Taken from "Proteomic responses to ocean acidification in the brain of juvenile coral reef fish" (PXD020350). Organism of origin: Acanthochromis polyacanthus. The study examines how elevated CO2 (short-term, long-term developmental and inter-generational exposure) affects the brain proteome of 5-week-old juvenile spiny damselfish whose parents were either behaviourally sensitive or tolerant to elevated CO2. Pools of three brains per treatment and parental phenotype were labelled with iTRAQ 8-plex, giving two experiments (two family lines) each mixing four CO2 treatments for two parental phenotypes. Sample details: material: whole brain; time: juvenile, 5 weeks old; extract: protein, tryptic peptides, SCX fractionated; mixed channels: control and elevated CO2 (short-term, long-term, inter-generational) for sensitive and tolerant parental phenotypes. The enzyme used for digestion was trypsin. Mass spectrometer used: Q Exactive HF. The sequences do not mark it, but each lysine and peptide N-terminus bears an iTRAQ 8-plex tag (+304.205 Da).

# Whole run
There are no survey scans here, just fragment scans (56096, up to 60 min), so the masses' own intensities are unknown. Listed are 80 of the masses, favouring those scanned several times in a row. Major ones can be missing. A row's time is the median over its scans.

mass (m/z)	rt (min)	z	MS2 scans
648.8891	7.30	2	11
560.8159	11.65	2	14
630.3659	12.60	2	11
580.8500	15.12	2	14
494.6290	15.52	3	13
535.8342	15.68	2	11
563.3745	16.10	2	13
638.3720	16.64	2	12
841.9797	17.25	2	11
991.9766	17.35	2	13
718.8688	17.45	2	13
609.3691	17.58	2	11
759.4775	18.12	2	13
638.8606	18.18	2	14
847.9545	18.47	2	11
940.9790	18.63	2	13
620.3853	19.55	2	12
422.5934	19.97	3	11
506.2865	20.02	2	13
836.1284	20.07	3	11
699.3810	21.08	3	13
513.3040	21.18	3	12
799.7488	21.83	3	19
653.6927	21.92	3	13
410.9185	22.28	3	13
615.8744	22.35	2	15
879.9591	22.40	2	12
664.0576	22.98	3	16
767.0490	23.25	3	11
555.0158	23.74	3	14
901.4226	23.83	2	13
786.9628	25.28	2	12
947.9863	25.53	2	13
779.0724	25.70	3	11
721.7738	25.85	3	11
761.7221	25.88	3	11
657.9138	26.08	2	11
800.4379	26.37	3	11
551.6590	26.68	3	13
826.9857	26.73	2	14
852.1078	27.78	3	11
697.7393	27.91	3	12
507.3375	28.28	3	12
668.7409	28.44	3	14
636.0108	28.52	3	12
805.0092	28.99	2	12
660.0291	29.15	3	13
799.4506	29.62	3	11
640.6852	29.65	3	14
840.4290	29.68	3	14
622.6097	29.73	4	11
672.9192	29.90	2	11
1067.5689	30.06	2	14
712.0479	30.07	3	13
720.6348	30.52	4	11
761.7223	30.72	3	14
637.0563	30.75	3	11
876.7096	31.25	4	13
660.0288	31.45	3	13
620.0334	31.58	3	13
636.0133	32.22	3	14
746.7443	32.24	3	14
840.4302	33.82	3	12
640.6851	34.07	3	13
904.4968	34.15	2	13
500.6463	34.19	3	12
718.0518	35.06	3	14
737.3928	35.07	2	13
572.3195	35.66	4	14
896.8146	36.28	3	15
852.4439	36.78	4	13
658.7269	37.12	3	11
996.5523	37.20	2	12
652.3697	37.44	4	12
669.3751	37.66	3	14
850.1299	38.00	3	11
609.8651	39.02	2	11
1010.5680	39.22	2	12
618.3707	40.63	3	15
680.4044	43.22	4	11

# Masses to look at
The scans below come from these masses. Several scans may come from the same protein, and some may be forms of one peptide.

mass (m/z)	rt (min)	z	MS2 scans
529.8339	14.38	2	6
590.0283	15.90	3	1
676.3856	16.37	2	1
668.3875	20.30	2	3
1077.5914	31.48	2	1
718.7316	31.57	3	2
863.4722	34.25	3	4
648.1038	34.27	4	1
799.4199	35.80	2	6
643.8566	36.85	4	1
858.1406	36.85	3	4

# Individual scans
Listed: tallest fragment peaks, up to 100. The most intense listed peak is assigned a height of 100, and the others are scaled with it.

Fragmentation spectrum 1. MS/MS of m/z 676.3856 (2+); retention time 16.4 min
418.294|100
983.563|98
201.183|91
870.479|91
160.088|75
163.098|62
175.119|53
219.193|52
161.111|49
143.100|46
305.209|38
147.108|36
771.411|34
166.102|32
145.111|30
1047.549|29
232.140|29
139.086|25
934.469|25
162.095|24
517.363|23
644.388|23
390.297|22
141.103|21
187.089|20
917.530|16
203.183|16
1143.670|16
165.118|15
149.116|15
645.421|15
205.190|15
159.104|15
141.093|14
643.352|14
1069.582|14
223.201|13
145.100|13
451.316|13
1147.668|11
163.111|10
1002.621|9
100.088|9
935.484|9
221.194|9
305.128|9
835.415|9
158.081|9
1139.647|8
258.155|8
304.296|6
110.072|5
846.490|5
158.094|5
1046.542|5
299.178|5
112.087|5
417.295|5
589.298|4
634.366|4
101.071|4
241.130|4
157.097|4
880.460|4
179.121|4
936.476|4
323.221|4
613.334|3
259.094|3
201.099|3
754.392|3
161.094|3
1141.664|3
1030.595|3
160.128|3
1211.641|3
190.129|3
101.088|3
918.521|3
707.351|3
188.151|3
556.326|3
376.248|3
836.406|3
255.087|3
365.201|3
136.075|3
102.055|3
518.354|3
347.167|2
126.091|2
Putative peptide: IVQSNAIM[+15.9949]R
Posterior probability: 0.99
Labelled peaks:
175.119,y1
707.351,y6
835.415,y7
934.469,y8
418.294,b1
517.363,b2
645.421,b3
846.490,b5
917.530,b6
158.094,y1-17
258.155,y2-64
305.128,y2-17
643.352,y6-64
771.411,y7-64
870.479,y8-64
390.297,a1
644.388,p-64(2+)
101.071,imm(Q)
112.087,imm(R-17)
305.209,intact tag

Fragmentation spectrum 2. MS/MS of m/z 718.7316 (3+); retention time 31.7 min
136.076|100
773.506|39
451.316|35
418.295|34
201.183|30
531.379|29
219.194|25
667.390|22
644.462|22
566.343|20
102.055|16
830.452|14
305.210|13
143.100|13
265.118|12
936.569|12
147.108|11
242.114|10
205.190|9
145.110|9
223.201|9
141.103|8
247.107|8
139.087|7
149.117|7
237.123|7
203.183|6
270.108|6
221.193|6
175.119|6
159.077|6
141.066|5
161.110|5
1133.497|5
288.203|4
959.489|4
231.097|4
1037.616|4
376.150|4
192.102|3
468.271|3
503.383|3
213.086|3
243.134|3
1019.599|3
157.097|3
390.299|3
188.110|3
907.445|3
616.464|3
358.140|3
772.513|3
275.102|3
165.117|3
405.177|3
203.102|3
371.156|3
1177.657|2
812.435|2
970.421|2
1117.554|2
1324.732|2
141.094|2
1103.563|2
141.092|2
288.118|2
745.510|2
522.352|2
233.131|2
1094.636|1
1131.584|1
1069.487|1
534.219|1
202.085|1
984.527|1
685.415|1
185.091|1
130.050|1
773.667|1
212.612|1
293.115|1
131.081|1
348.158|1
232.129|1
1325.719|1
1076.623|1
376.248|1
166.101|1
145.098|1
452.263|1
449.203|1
Putative peptide: LLLEYTGTEYTDK
Posterior probability: 0.99
Labelled peaks:
451.316,y1
566.343,y2
667.390,y3
830.452,y4
959.489,y5
1117.554,y7
418.295,b1
531.379,b2
644.462,b3
773.506,b4
936.569,b5
1037.616,b6
1094.636,b7
1324.732,b9
812.435,y4-18
1019.599,b6-18
1076.623,b7-18
390.299,a1
503.383,a2
616.464,a3
745.510,a4
131.081,internal TG-28
141.066,internal TG-18
159.077,internal TG
203.102,internal TE-28
213.086,internal TE-18
231.097,internal TE
237.123,internal YT-28
243.134,internal LE
247.107,internal YT-18
265.118,internal YT
270.108,internal GTE-18
275.102,internal EY-18
288.118,internal GTE
293.115,internal EY
102.055,imm(E)
136.076,imm(Y)
305.210,intact tag

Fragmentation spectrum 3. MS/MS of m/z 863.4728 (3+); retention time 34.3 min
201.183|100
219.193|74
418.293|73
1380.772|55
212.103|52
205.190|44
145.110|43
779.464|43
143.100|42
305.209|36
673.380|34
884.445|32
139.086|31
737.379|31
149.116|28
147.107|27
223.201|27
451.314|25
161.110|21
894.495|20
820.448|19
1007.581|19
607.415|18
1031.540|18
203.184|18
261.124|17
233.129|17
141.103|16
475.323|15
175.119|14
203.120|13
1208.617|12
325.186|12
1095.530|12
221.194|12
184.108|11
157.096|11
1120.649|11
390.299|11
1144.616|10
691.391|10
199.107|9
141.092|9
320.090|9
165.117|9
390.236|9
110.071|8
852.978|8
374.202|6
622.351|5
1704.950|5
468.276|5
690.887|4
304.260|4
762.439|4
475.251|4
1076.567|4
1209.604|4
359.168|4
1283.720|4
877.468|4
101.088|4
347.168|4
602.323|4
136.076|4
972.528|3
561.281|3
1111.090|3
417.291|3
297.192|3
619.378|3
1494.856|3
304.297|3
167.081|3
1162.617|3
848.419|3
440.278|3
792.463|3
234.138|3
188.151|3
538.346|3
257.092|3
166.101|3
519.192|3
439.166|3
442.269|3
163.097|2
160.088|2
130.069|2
Putative peptide: LGM[+15.9949]DFPNLPYLIDGDRK
Posterior probability: 0.99
Labelled peaks:
451.314,y1
607.415,y2
779.464,y4
390.236,y4(2+)
894.495,y5
1007.581,y6
1120.649,y7
1283.720,y8
1380.772,y9
690.887,y9(2+)
1704.950,y12
852.978,y12(2+)
418.293,b1
475.323,b2
622.351,b3
737.379,b4
884.445,b5
1095.530,b7
1208.617,b8
762.439,y4-17
877.468,y5-17
673.380,b4-64
820.448,b5-64
1031.540,b7-64
390.299,a1
320.090,internal GM[+15.9949]D
325.186,internal PNL
359.168,internal FPN
136.076,imm(Y)
305.209,intact tag

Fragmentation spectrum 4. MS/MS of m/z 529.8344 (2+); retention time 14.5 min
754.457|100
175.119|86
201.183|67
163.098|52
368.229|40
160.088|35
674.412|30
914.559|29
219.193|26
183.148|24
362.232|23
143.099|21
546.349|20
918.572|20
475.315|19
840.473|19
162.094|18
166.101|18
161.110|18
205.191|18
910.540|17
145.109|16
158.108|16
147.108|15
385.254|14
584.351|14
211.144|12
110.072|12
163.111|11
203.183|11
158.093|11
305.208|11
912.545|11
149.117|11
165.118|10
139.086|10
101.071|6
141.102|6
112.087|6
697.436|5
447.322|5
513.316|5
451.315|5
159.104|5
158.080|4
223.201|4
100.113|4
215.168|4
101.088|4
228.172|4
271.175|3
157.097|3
Putative peptide: GLAQPIR
Posterior probability: 0.99
Labelled peaks:
175.119,y1
385.254,y3
513.316,y4
584.351,y5
697.436,y6
362.232,b1
475.315,b2
546.349,b3
674.412,b4
158.093,y1-17
271.175,y2-17
368.229,y3-17
447.322,a2
101.071,imm(Q)
112.087,imm(R-17)

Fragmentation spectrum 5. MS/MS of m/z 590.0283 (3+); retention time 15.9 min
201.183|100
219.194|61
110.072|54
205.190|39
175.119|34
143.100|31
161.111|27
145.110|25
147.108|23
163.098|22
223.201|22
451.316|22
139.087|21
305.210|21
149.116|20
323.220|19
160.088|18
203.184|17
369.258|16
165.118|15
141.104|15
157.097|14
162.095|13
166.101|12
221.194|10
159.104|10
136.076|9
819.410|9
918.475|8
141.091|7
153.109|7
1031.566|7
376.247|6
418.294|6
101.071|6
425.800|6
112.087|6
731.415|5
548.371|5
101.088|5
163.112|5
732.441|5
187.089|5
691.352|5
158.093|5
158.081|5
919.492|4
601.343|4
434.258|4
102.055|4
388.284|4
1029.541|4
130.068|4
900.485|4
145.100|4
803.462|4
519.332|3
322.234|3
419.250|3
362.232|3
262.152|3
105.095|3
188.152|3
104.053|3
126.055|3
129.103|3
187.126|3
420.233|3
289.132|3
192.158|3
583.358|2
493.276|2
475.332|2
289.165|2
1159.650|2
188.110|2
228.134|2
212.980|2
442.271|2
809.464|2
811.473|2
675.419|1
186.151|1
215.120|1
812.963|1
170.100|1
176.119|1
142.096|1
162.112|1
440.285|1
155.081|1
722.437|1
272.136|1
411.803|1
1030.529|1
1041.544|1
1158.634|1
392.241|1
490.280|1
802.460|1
Putative peptide: KIVQSNAIMR
Posterior probability: 0.90
Labelled peaks:
175.119,y1
419.250,y3
490.280,y4
691.352,y6
819.410,y7
918.475,y8
1031.566,y9
369.258,b1(2+)
425.800,b2(2+)
475.332,b3(2+)
675.419,b7(2+)
158.093,y1-17
289.132,y2-17
900.485,y8-18
101.071,imm(Q)
104.053,imm(M)
112.087,imm(R-17)
305.210,intact tag

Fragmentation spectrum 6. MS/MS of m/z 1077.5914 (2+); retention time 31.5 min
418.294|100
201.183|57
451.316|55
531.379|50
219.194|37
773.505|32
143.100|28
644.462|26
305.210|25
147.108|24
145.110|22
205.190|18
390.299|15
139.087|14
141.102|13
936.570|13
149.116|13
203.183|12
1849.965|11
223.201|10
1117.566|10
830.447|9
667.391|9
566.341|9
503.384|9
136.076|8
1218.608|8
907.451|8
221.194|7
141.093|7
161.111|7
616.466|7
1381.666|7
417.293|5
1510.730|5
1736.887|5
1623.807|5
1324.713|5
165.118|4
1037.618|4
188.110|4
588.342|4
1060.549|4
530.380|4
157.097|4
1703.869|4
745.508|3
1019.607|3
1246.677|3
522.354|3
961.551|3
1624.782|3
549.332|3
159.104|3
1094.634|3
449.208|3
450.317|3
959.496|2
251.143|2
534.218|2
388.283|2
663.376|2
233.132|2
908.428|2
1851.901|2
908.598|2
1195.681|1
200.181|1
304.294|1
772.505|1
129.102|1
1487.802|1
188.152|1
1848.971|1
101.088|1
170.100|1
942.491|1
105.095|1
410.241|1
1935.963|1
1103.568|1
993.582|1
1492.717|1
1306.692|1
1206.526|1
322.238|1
The same neutral mass as scan 2, in a different charge state and at about the same time. The peaks in common include scan 2's b7, b9, y1, y2, y3, y4, y5 and y7.
Putative peptide: LLLEYTGTEYTDK
Posterior probability: 0.99
Labelled peaks:
451.316,y1
566.341,y2
667.391,y3
830.447,y4
959.496,y5
1060.549,y6
1117.566,y7
1218.608,y8
1381.666,y9
1510.730,y10
1623.807,y11
1736.887,y12
418.294,b1
531.379,b2
644.462,b3
773.505,b4
936.570,b5
1037.618,b6
1094.634,b7
1195.681,b8
1324.713,b9
1487.802,b10
1703.869,b12
1492.717,y10-18
1019.607,b6-18
390.299,a1
503.384,a2
616.466,a3
745.508,a4
136.076,imm(Y)
305.210,intact tag

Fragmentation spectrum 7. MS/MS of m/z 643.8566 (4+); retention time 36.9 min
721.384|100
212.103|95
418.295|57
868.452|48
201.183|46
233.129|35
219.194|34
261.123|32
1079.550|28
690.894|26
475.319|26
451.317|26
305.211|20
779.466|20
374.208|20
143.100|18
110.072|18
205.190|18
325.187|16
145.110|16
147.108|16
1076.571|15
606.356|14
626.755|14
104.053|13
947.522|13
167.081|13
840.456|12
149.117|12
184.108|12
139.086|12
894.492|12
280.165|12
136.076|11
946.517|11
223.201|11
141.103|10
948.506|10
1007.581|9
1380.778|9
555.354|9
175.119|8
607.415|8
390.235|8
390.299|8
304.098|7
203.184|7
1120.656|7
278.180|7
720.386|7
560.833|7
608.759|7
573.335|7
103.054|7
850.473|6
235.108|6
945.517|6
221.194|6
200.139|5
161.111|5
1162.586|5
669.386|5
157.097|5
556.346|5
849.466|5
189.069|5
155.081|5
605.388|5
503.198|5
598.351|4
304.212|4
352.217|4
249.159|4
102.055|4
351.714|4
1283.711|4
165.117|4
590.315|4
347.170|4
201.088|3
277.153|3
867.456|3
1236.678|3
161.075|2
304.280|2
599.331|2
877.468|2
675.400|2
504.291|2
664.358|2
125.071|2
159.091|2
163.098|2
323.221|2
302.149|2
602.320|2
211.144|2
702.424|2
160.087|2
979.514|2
Against scan 3, the neutral mass is about 16.00 Da lighter. The peaks in common include scan 3's y4, y4(2+), y5, y6, y7, y8, y9 and y9(2+). Moved by the same mass: that scan's b3 to 606.356, b4 to 721.384, b5 to 868.452, b7 to 1079.550.
Putative peptide: LGMDFPNLPYLIDGDRK
Posterior probability: 0.99
Labelled peaks:
451.317,y1
607.415,y2
304.212,y2(2+)
779.466,y4
390.235,y4(2+)
894.492,y5
1007.581,y6
504.291,y6(2+)
1120.656,y7
560.833,y7(2+)
1283.711,y8
1380.778,y9
690.894,y9(2+)
418.295,b1
475.319,b2
606.356,b3
721.384,b4
868.452,b5
1079.550,b7
877.468,y5-17
390.299,a1
840.456,a5
304.098,internal GMD
325.187,internal PNL
374.208,internal LPY
602.320,internal PYLID
104.053,imm(M)
136.076,imm(Y)
305.211,intact tag

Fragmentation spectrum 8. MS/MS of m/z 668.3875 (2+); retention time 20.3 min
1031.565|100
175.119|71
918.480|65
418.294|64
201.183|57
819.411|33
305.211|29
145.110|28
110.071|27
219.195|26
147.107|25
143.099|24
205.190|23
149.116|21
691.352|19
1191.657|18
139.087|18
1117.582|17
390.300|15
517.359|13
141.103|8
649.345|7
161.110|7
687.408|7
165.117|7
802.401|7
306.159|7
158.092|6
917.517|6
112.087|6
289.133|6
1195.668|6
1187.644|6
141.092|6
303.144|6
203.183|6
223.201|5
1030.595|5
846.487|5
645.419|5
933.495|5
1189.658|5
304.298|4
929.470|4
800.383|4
Compared with scan 1, the neutral mass is about 16.00 Da lighter. The peaks in common include scan 1's b1, b2, b3, b5 and y1. Shifted by that mass: scan 1's y6 to 691.352, y7 to 819.411, y8 to 918.480.
Putative peptide: IVQSNAIMR
Posterior probability: 0.99
Labelled peaks:
175.119,y1
306.159,y2
691.352,y6
819.411,y7
918.480,y8
418.294,b1
517.359,b2
645.419,b3
846.487,b5
158.092,y1-17
289.133,y2-17
390.300,a1
112.087,imm(R-17)
305.211,intact tag

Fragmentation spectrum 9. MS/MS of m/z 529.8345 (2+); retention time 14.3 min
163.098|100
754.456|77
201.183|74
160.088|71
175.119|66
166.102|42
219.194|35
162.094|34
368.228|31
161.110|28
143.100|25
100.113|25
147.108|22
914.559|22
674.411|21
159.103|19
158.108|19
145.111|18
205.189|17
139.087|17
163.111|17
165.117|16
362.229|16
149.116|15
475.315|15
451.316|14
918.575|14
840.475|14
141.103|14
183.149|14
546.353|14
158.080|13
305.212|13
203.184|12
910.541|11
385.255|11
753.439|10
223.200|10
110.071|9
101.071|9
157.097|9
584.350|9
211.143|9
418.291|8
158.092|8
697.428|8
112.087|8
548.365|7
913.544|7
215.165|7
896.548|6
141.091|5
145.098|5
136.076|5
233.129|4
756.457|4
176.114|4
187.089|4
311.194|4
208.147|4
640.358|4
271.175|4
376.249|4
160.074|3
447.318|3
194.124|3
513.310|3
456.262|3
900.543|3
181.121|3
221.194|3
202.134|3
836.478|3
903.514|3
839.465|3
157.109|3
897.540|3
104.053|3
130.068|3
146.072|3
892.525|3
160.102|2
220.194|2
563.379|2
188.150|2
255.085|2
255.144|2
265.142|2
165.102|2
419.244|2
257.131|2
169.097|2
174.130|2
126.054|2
Same precursor as scan 4 and at about the same time. Shared peaks include scan 4's b2, b3, b4, y1, y3, y4, y5 and y6.
Putative peptide: GLAQPIR
Posterior probability: 0.99
Labelled peaks:
175.119,y1
385.255,y3
513.310,y4
584.350,y5
697.428,y6
362.229,b1
475.315,b2
546.353,b3
674.411,b4
157.109,y1-18
158.092,y1-17
271.175,y2-17
368.228,y3-17
447.318,a2
101.071,imm(Q)
112.087,imm(R-17)
305.212,intact tag

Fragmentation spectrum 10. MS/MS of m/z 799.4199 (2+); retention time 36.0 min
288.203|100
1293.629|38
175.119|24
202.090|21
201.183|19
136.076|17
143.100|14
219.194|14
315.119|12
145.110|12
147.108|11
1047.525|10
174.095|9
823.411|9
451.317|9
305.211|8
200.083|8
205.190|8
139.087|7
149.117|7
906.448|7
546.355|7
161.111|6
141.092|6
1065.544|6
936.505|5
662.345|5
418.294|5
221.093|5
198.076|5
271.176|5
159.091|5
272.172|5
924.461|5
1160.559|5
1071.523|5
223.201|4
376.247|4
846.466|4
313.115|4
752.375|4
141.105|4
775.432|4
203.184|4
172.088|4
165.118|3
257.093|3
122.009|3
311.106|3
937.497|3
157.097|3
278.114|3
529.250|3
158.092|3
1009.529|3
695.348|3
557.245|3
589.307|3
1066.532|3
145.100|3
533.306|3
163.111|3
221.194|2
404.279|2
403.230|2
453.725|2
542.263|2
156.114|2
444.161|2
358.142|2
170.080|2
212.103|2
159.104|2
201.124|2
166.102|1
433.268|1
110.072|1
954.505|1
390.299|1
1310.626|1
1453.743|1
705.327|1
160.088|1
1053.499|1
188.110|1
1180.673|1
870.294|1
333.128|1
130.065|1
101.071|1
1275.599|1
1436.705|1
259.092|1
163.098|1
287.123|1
Putative peptide: PMELAYWDIR
Posterior probability: 0.99
Labelled peaks:
175.119,y1
288.203,y2
403.230,y3
589.307,y4
752.375,y5
823.411,y6
936.505,y7
1065.544,y8
533.306,b2
662.345,b3
775.432,b4
846.466,b5
1009.529,b6
1310.626,b8
158.092,y1-17
271.176,y2-17
1047.525,y8-18
136.076,imm(Y)
159.091,imm(W)
305.211,intact tag

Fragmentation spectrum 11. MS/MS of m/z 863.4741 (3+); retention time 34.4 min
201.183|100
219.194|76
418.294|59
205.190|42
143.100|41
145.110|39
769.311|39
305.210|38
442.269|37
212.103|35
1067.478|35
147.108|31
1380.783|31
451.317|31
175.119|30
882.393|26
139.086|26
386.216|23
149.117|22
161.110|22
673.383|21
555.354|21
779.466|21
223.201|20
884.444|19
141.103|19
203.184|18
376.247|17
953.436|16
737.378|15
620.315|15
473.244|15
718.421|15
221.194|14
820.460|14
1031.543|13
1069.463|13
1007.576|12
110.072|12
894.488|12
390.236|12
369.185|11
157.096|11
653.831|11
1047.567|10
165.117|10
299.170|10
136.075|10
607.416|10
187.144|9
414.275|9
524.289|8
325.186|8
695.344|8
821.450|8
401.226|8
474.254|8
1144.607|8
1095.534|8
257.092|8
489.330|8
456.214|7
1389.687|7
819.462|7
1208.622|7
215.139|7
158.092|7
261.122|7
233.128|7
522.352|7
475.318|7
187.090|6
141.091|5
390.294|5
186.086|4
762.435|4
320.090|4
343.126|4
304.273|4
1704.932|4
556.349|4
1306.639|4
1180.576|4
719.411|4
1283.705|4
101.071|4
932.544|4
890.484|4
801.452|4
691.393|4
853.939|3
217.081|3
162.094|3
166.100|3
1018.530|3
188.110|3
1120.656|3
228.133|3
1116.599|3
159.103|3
Same precursor as scan 3 and at about the same time. The peaks in common include scan 3's y4, y4(2+), y5, y6, y7, y8, y9 and y12.
Putative peptide: LGM[+15.9949]DFPNLPYLIDGDRK
Posterior probability: 0.99
Labelled peaks:
451.317,y1
607.416,y2
779.466,y4
390.236,y4(2+)
894.488,y5
1007.576,y6
1120.656,y7
1283.705,y8
1380.783,y9
1704.932,y12
418.294,b1
475.318,b2
737.378,b4
884.444,b5
1095.534,b7
1208.622,b8
762.435,y4-17
673.383,b4-64
1031.543,b7-64
390.294,a1
136.075,imm(Y)
305.210,intact tag

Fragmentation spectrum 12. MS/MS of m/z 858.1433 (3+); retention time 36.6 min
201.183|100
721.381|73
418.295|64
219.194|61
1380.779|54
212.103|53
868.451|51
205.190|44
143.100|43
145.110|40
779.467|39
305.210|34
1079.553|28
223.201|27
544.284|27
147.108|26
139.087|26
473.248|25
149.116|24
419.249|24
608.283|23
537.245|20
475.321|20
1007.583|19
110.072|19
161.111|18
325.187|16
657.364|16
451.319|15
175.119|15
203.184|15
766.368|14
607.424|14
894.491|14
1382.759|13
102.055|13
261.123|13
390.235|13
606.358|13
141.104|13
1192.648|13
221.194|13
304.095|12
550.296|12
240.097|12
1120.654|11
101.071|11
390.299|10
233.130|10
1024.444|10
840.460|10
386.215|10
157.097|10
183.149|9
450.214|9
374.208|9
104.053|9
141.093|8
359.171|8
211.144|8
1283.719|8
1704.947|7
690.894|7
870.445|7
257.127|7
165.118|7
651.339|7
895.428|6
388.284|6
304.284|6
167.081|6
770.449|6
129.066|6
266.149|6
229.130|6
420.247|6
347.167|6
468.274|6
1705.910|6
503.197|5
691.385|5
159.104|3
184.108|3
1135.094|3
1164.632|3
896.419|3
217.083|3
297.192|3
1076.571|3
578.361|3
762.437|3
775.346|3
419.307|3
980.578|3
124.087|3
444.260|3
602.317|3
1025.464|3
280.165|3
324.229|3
The same neutral mass as scan 7, in a different charge state and at about the same time. Shared peaks include scan 7's y4, y4(2+), y5, y6, y7, y8, y9 and y9(2+).
Putative peptide: LGMDFPNLPYLIDGDRK
Posterior probability: 0.99
Labelled peaks:
451.319,y1
607.424,y2
779.467,y4
390.235,y4(2+)
894.491,y5
1007.583,y6
1120.654,y7
1283.719,y8
1380.779,y9
690.894,y9(2+)
1704.947,y12
418.295,b1
475.321,b2
606.358,b3
721.381,b4
868.451,b5
1079.553,b7
1192.648,b8
762.437,y4-17
390.299,a1
578.361,a3
840.460,a5
1164.632,a8
304.095,internal GMD
325.187,internal PNL
359.171,internal FPN
374.208,internal LPY
602.317,internal PYLID
104.053,imm(M)
305.210,intact tag

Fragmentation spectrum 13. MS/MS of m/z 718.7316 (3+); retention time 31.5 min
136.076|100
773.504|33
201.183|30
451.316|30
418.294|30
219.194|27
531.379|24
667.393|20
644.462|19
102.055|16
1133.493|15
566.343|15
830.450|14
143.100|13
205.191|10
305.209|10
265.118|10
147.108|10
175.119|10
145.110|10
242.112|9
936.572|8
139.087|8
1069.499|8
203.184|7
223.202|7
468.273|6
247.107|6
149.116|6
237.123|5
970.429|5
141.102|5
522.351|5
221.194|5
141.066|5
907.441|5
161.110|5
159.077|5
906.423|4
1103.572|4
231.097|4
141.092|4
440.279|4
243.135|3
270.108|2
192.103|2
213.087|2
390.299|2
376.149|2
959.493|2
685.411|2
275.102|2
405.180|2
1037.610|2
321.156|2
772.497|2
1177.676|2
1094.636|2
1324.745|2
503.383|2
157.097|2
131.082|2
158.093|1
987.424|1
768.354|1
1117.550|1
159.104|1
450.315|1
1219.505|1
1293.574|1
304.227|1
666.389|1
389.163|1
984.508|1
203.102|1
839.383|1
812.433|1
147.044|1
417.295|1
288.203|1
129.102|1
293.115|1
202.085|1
The same precursor as scan 2 and at about the same time. Shared peaks include scan 2's b5, b6, b7, y1, y2, y3, y4 and y5.
Putative peptide: LLLEYTGTEYTDK
Posterior probability: 0.99
Labelled peaks:
451.316,y1
566.343,y2
667.393,y3
830.450,y4
959.493,y5
418.294,b1
531.379,b2
644.462,b3
773.504,b4
936.572,b5
1037.610,b6
1094.636,b7
1177.676,b8-18
390.299,a1
503.383,a2
131.082,internal TG-28
141.066,internal TG-18
159.077,internal TG
203.102,internal TE-28
213.087,internal TE-18
231.097,internal TE
237.123,internal YT-28
247.107,internal YT-18
265.118,internal YT
389.163,internal TGTE
102.055,imm(E)
136.076,imm(Y)
305.209,intact tag

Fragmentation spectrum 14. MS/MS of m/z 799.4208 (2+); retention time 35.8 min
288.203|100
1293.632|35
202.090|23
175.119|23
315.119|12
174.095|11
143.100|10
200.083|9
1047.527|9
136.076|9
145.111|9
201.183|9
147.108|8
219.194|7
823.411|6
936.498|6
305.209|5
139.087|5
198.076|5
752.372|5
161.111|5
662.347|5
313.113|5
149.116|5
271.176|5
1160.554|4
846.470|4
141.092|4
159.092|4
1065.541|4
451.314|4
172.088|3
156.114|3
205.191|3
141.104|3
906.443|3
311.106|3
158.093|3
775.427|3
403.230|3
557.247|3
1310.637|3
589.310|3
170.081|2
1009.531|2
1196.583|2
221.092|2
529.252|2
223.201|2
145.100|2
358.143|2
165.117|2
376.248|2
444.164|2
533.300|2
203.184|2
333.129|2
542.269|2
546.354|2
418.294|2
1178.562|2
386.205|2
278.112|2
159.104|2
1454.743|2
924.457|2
The same precursor as scan 10 and at about the same time. Shared peaks include that scan's y1, y2, y3, y4, y5, y6, y7 and y8.
Putative peptide: PMELAYWDIR
Posterior probability: 0.99
Labelled peaks:
175.119,y1
288.203,y2
403.230,y3
589.310,y4
752.372,y5
823.411,y6
936.498,y7
1065.541,y8
1196.583,y9
533.300,b2
662.347,b3
775.427,b4
846.470,b5
1009.531,b6
1310.637,b8
158.093,y1-17
271.176,y2-17
386.205,y3-17
1047.527,y8-18
1178.562,y9-18
136.076,imm(Y)
159.092,imm(W)

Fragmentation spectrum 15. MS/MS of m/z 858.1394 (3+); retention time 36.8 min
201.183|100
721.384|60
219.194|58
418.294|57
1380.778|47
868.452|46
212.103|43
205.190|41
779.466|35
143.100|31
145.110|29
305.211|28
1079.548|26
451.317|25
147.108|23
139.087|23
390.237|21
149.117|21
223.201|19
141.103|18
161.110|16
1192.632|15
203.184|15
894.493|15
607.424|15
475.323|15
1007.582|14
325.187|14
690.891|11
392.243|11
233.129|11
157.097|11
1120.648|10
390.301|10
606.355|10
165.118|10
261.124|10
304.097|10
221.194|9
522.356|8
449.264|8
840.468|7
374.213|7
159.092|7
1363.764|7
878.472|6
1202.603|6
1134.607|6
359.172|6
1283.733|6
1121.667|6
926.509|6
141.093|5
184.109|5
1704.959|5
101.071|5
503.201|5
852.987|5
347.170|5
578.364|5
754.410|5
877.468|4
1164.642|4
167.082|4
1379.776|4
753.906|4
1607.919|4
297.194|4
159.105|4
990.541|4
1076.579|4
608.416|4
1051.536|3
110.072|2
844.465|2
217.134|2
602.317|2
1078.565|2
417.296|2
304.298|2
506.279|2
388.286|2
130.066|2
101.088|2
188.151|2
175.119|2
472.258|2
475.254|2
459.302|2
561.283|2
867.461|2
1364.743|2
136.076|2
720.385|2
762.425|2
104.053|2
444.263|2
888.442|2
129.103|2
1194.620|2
The same neutral mass as scan 7, at another charge and at about the same time. Shared peaks include scan 7's y4, y4(2+), y5, y6, y7, y8, y9 and y9(2+).
Putative peptide: LGMDFPNLPYLIDGDRK
Posterior probability: 0.99
Labelled peaks:
451.317,y1
607.424,y2
779.466,y4
390.237,y4(2+)
894.493,y5
1007.582,y6
1120.648,y7
1283.733,y8
1380.778,y9
690.891,y9(2+)
1607.919,y11
1704.959,y12
852.987,y12(2+)
926.509,y13(2+)
418.294,b1
475.323,b2
606.355,b3
721.384,b4
868.452,b5
1079.548,b7
1192.632,b8
877.468,y5-17
990.541,y6-17
1363.764,y9-17
844.465,y12-17(2+)
390.301,a1
578.364,a3
1164.642,a8
304.097,internal GMD
325.187,internal PNL
359.172,internal FPN
472.258,internal FPNL
602.317,internal PYLID
104.053,imm(M)
136.076,imm(Y)
305.211,intact tag

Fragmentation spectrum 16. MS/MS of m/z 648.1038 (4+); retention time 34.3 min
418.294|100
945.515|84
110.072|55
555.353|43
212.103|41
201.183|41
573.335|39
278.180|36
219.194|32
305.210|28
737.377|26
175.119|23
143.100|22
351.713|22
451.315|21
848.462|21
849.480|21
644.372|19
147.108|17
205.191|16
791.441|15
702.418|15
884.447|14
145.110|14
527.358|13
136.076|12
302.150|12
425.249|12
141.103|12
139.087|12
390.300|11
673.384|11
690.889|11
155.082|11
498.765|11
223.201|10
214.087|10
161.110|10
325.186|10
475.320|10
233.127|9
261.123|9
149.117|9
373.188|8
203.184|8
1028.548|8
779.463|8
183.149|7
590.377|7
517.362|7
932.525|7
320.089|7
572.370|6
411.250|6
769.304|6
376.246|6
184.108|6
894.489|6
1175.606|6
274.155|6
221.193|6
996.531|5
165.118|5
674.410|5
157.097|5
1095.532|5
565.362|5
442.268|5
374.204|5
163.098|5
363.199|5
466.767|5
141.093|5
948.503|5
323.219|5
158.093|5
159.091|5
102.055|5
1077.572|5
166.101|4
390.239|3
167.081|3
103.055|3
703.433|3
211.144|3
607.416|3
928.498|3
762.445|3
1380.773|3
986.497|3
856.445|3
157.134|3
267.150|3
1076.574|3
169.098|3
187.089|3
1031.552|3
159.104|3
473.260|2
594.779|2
Putative peptide: LGM[+15.9949]DFPNLPYLIDGDRK isolated at M+1
Posterior probability: 0.95
Labelled peaks:
451.315,y1
607.416,y2
779.463,y4
390.239,y4(2+)
894.489,y5
1380.773,y9
690.889,y9(2+)
418.294,b1
475.320,b2
737.377,b4
884.447,b5
1095.532,b7
390.300,a1
856.445,a5
136.076,imm(Y)
305.210,intact tag

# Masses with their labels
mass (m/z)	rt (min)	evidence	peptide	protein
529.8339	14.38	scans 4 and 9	GLAQPIR	glutathione transferase (A0A3Q1EE70)
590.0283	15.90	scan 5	KIVQSNAIMR	glutathione transferase (A0A3Q1EE70)
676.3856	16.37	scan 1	IVQSNAIM[+15.9949]R	glutathione transferase (A0A3Q1EE70)
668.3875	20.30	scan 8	IVQSNAIMR	glutathione transferase (A0A3Q1EE70)
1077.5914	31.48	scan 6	LLLEYTGTEYTDK	glutathione transferase (A0A3Q1EE70)
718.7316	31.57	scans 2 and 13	LLLEYTGTEYTDK	glutathione transferase (A0A3Q1EE70)
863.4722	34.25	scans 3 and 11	LGM[+15.9949]DFPNLPYLIDGDRK	glutathione transferase (A0A3Q1EE70)
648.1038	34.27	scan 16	LGM[+15.9949]DFPNLPYLIDGDRK isolated at M+1	glutathione transferase (A0A3Q1EE70)
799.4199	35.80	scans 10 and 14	PMELAYWDIR	glutathione transferase (A0A3Q1EE70)
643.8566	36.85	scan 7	LGMDFPNLPYLIDGDRK	glutathione transferase (A0A3Q1EE70)
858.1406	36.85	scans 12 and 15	LGMDFPNLPYLIDGDRK	glutathione transferase (A0A3Q1EE70)

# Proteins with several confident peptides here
- Scans 1, 2, 3, 4, 5, 6, 7, 8, 9, 10, 11, 12, 13, 14, 15 and 16: 6 peptides of glutathione transferase (A0A3Q1EE70). These scans cover residues 129-158 and 180-205 of its 347 residues.